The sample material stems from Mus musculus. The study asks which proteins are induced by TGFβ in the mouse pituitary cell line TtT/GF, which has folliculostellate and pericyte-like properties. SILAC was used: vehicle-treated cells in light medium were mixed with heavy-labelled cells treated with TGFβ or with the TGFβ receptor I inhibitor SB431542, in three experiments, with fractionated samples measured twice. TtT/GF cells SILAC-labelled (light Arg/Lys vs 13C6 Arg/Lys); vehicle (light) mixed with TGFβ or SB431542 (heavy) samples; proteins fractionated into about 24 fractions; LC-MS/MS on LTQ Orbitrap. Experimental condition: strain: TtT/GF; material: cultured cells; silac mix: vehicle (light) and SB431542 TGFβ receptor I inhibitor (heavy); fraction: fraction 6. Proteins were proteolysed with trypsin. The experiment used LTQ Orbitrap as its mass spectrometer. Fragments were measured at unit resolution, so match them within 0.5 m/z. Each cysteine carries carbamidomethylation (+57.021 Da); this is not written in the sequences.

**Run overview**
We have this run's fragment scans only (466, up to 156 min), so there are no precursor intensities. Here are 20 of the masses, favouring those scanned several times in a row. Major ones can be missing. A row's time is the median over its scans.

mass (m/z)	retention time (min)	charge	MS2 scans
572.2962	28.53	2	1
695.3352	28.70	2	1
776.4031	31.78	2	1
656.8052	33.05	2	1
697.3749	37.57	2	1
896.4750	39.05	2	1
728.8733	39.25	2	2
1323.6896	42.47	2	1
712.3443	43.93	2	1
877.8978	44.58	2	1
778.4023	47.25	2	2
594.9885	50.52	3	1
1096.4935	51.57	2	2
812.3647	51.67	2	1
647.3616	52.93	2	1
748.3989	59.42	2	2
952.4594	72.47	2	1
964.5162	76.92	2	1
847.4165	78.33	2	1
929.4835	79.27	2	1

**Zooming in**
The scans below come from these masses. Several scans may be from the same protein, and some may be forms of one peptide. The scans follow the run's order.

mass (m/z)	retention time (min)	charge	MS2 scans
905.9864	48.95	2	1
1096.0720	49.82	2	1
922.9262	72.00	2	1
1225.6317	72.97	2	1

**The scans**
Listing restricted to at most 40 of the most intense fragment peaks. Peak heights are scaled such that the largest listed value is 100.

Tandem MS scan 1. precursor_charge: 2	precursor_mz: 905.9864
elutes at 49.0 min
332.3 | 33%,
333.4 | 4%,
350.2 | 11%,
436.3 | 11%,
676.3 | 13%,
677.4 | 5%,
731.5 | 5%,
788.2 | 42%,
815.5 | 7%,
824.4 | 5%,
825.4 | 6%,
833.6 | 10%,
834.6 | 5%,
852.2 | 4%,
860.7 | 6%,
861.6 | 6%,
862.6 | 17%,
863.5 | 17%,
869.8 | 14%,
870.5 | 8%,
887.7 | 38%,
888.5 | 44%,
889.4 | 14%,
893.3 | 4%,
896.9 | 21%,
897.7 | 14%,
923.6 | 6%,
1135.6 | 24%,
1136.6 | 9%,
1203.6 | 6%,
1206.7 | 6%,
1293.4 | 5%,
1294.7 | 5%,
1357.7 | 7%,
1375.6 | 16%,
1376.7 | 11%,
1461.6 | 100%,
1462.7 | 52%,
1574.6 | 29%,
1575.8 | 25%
Peak assignments: 436.3 (y4) | 824.4 (y8) | 923.6 (y9) | 1135.6 (y11) | 1206.7 (y12) | 1293.4 (y13) | 1461.6 (y15) | 731.5 (y15++) | 1574.6 (y16) | 788.2 (y16++) | 350.2 (b3) | 676.3 (b7) | 888.5 (b9) | 1375.6 (b14) | 332.3 (b3-H2O) | 870.5 (b9-H2O) | 1357.7 (b14-H2O) | 896.9 (precursor-H2O++) | 677.4 (b7 M+1) | 889.4 (b9 M+1) | 1136.6 (y11 M+1) | 1376.7 (b14 M+1) | 1462.7 (y15 M+1) | 1575.8 (y16 M+1)
Call: HVLPASAPDVTSSLPEGK[+6.0201]
Confidence: 90%
Also possible: nothing close
Protein: Myosin phosphatase Rho-interacting protein (Mprip, P97434)

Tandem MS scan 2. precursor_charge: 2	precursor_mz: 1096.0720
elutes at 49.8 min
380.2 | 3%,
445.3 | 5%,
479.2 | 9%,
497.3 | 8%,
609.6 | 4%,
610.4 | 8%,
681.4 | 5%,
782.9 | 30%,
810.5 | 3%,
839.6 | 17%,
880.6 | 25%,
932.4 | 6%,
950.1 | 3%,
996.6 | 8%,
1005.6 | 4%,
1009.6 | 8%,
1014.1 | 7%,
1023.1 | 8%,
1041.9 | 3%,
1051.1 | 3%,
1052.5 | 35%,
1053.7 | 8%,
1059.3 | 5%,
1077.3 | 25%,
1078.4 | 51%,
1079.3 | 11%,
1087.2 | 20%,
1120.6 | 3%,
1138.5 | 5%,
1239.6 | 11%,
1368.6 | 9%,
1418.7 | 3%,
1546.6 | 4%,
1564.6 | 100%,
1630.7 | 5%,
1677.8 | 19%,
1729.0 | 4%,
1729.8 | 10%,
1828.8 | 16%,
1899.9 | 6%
Peak assignments: 445.3 (y4) | 681.4 (y6) | 810.5 (y7) | 1009.6 (y9) | 1138.5 (y10) | 1239.6 (y11) | 1368.6 (y12) | 1564.6 (y14) | 782.9 (y14++) | 1677.8 (y15) | 839.6 (y15++) | 932.4 (y17++) | 996.6 (y19++) | 1120.6 (y10-H2O) | 1546.6 (y14-H2O) | 497.3 (b6-NH3) | 610.4 (b7-NH3) | 1630.7 (b16-NH3) | 1729.0 (b17-H2O) | 1729.8 (b17-NH3) | 1828.8 (b18-NH3) | 1899.9 (b19-NH3) | 1023.1 (b20++ or y20-H2O++) | 1087.2 (precursor-H2O++)
Call: QAGASVLPVETEAQEHVVAQK
Confidence: 99%
Also possible: nothing close
Protein: Band 4.1-like protein 2 (Epb41l2, O70318)

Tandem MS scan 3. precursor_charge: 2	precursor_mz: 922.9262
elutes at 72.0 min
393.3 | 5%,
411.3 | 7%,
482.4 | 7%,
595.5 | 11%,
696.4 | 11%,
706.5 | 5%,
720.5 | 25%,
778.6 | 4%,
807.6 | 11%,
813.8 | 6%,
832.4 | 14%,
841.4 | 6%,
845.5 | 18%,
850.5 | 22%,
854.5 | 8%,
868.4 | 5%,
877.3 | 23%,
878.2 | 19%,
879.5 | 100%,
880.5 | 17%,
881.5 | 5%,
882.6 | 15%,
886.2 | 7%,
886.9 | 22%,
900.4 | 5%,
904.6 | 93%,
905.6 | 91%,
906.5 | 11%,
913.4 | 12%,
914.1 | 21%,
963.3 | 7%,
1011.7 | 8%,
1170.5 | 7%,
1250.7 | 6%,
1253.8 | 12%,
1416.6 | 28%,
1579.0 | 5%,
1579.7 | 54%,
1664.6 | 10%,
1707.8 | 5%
Peak assignments: 482.4 (y3) | 595.5 (y4) | 696.4 (y5) | 882.6 (y6) | 1011.7 (y7) | 1253.8 (y9) | 1416.6 (y10) | 1579.7 (y11) | 1707.8 (y12) | 854.5 (y12++) | 706.5 (b5) | 963.3 (b7) | 1250.7 (b9) | 1664.6 (b12) | 845.5 (y12-H2O++) | 411.3 (b3-H2O) | 914.1 (precursor-H2O++)
Call: HQYYNQEWTLWDR[+6.0201]
Confidence: 99%
Also possible: nothing close
Protein: Ubiquitin-like modifier-activating enzyme 1 (Uba1, Q02053)

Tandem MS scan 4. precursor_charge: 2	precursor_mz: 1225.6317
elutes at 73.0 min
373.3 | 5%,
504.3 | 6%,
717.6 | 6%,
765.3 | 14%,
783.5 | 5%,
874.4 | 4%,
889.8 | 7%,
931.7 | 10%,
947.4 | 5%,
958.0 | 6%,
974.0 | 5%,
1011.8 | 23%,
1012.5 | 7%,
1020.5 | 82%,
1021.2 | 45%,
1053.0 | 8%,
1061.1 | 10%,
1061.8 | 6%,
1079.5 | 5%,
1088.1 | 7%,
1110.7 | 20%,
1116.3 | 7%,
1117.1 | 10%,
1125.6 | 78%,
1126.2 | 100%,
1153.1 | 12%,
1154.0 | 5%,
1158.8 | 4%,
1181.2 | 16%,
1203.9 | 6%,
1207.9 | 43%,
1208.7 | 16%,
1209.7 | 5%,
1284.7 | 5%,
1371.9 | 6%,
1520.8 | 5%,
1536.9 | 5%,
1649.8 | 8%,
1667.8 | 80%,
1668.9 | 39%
Peak assignments: 504.3 (y4) | 717.6 (y6) | 931.7 (y8) | 1284.7 (y11) | 1371.9 (y12) | 1667.8 (y15) | 1020.5 (y18++) | 1125.6 (y20++) | 783.5 (b7) | 1649.8 (y15-H2O) | 889.8 (y16-H2O++) | 1011.8 (y18-H2O++) | 1117.1 (y20-H2O++) | 765.3 (b7-H2O) | 1061.8 (b10-H2O) | 1668.9 (y15 M+1)
Call: VTPLPFQPQASSHETLNVVEEK
Confidence: 90%
Also possible: nothing close
Protein: Band 4.1-like protein 2 (Epb41l2, O70318)

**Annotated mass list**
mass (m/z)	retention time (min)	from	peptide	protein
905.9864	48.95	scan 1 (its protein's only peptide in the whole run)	HVLPASAPDVTSSLPEGK[+6.0201]	Mprip (rests on one peptide)
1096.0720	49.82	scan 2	QAGASVLPVETEAQEHVVAQK	Epb41l2
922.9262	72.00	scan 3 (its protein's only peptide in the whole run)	HQYYNQEWTLWDR[+6.0201]	Uba1 (rests on one peptide)
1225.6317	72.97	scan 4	VTPLPFQPQASSHETLNVVEEK	Epb41l2

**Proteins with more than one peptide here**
- Scans 2 and 4: 2 peptides of Band 4.1-like protein 2 (Epb41l2, O70318). These scans cover residues 655-676 and 785-805 of its 988 residues.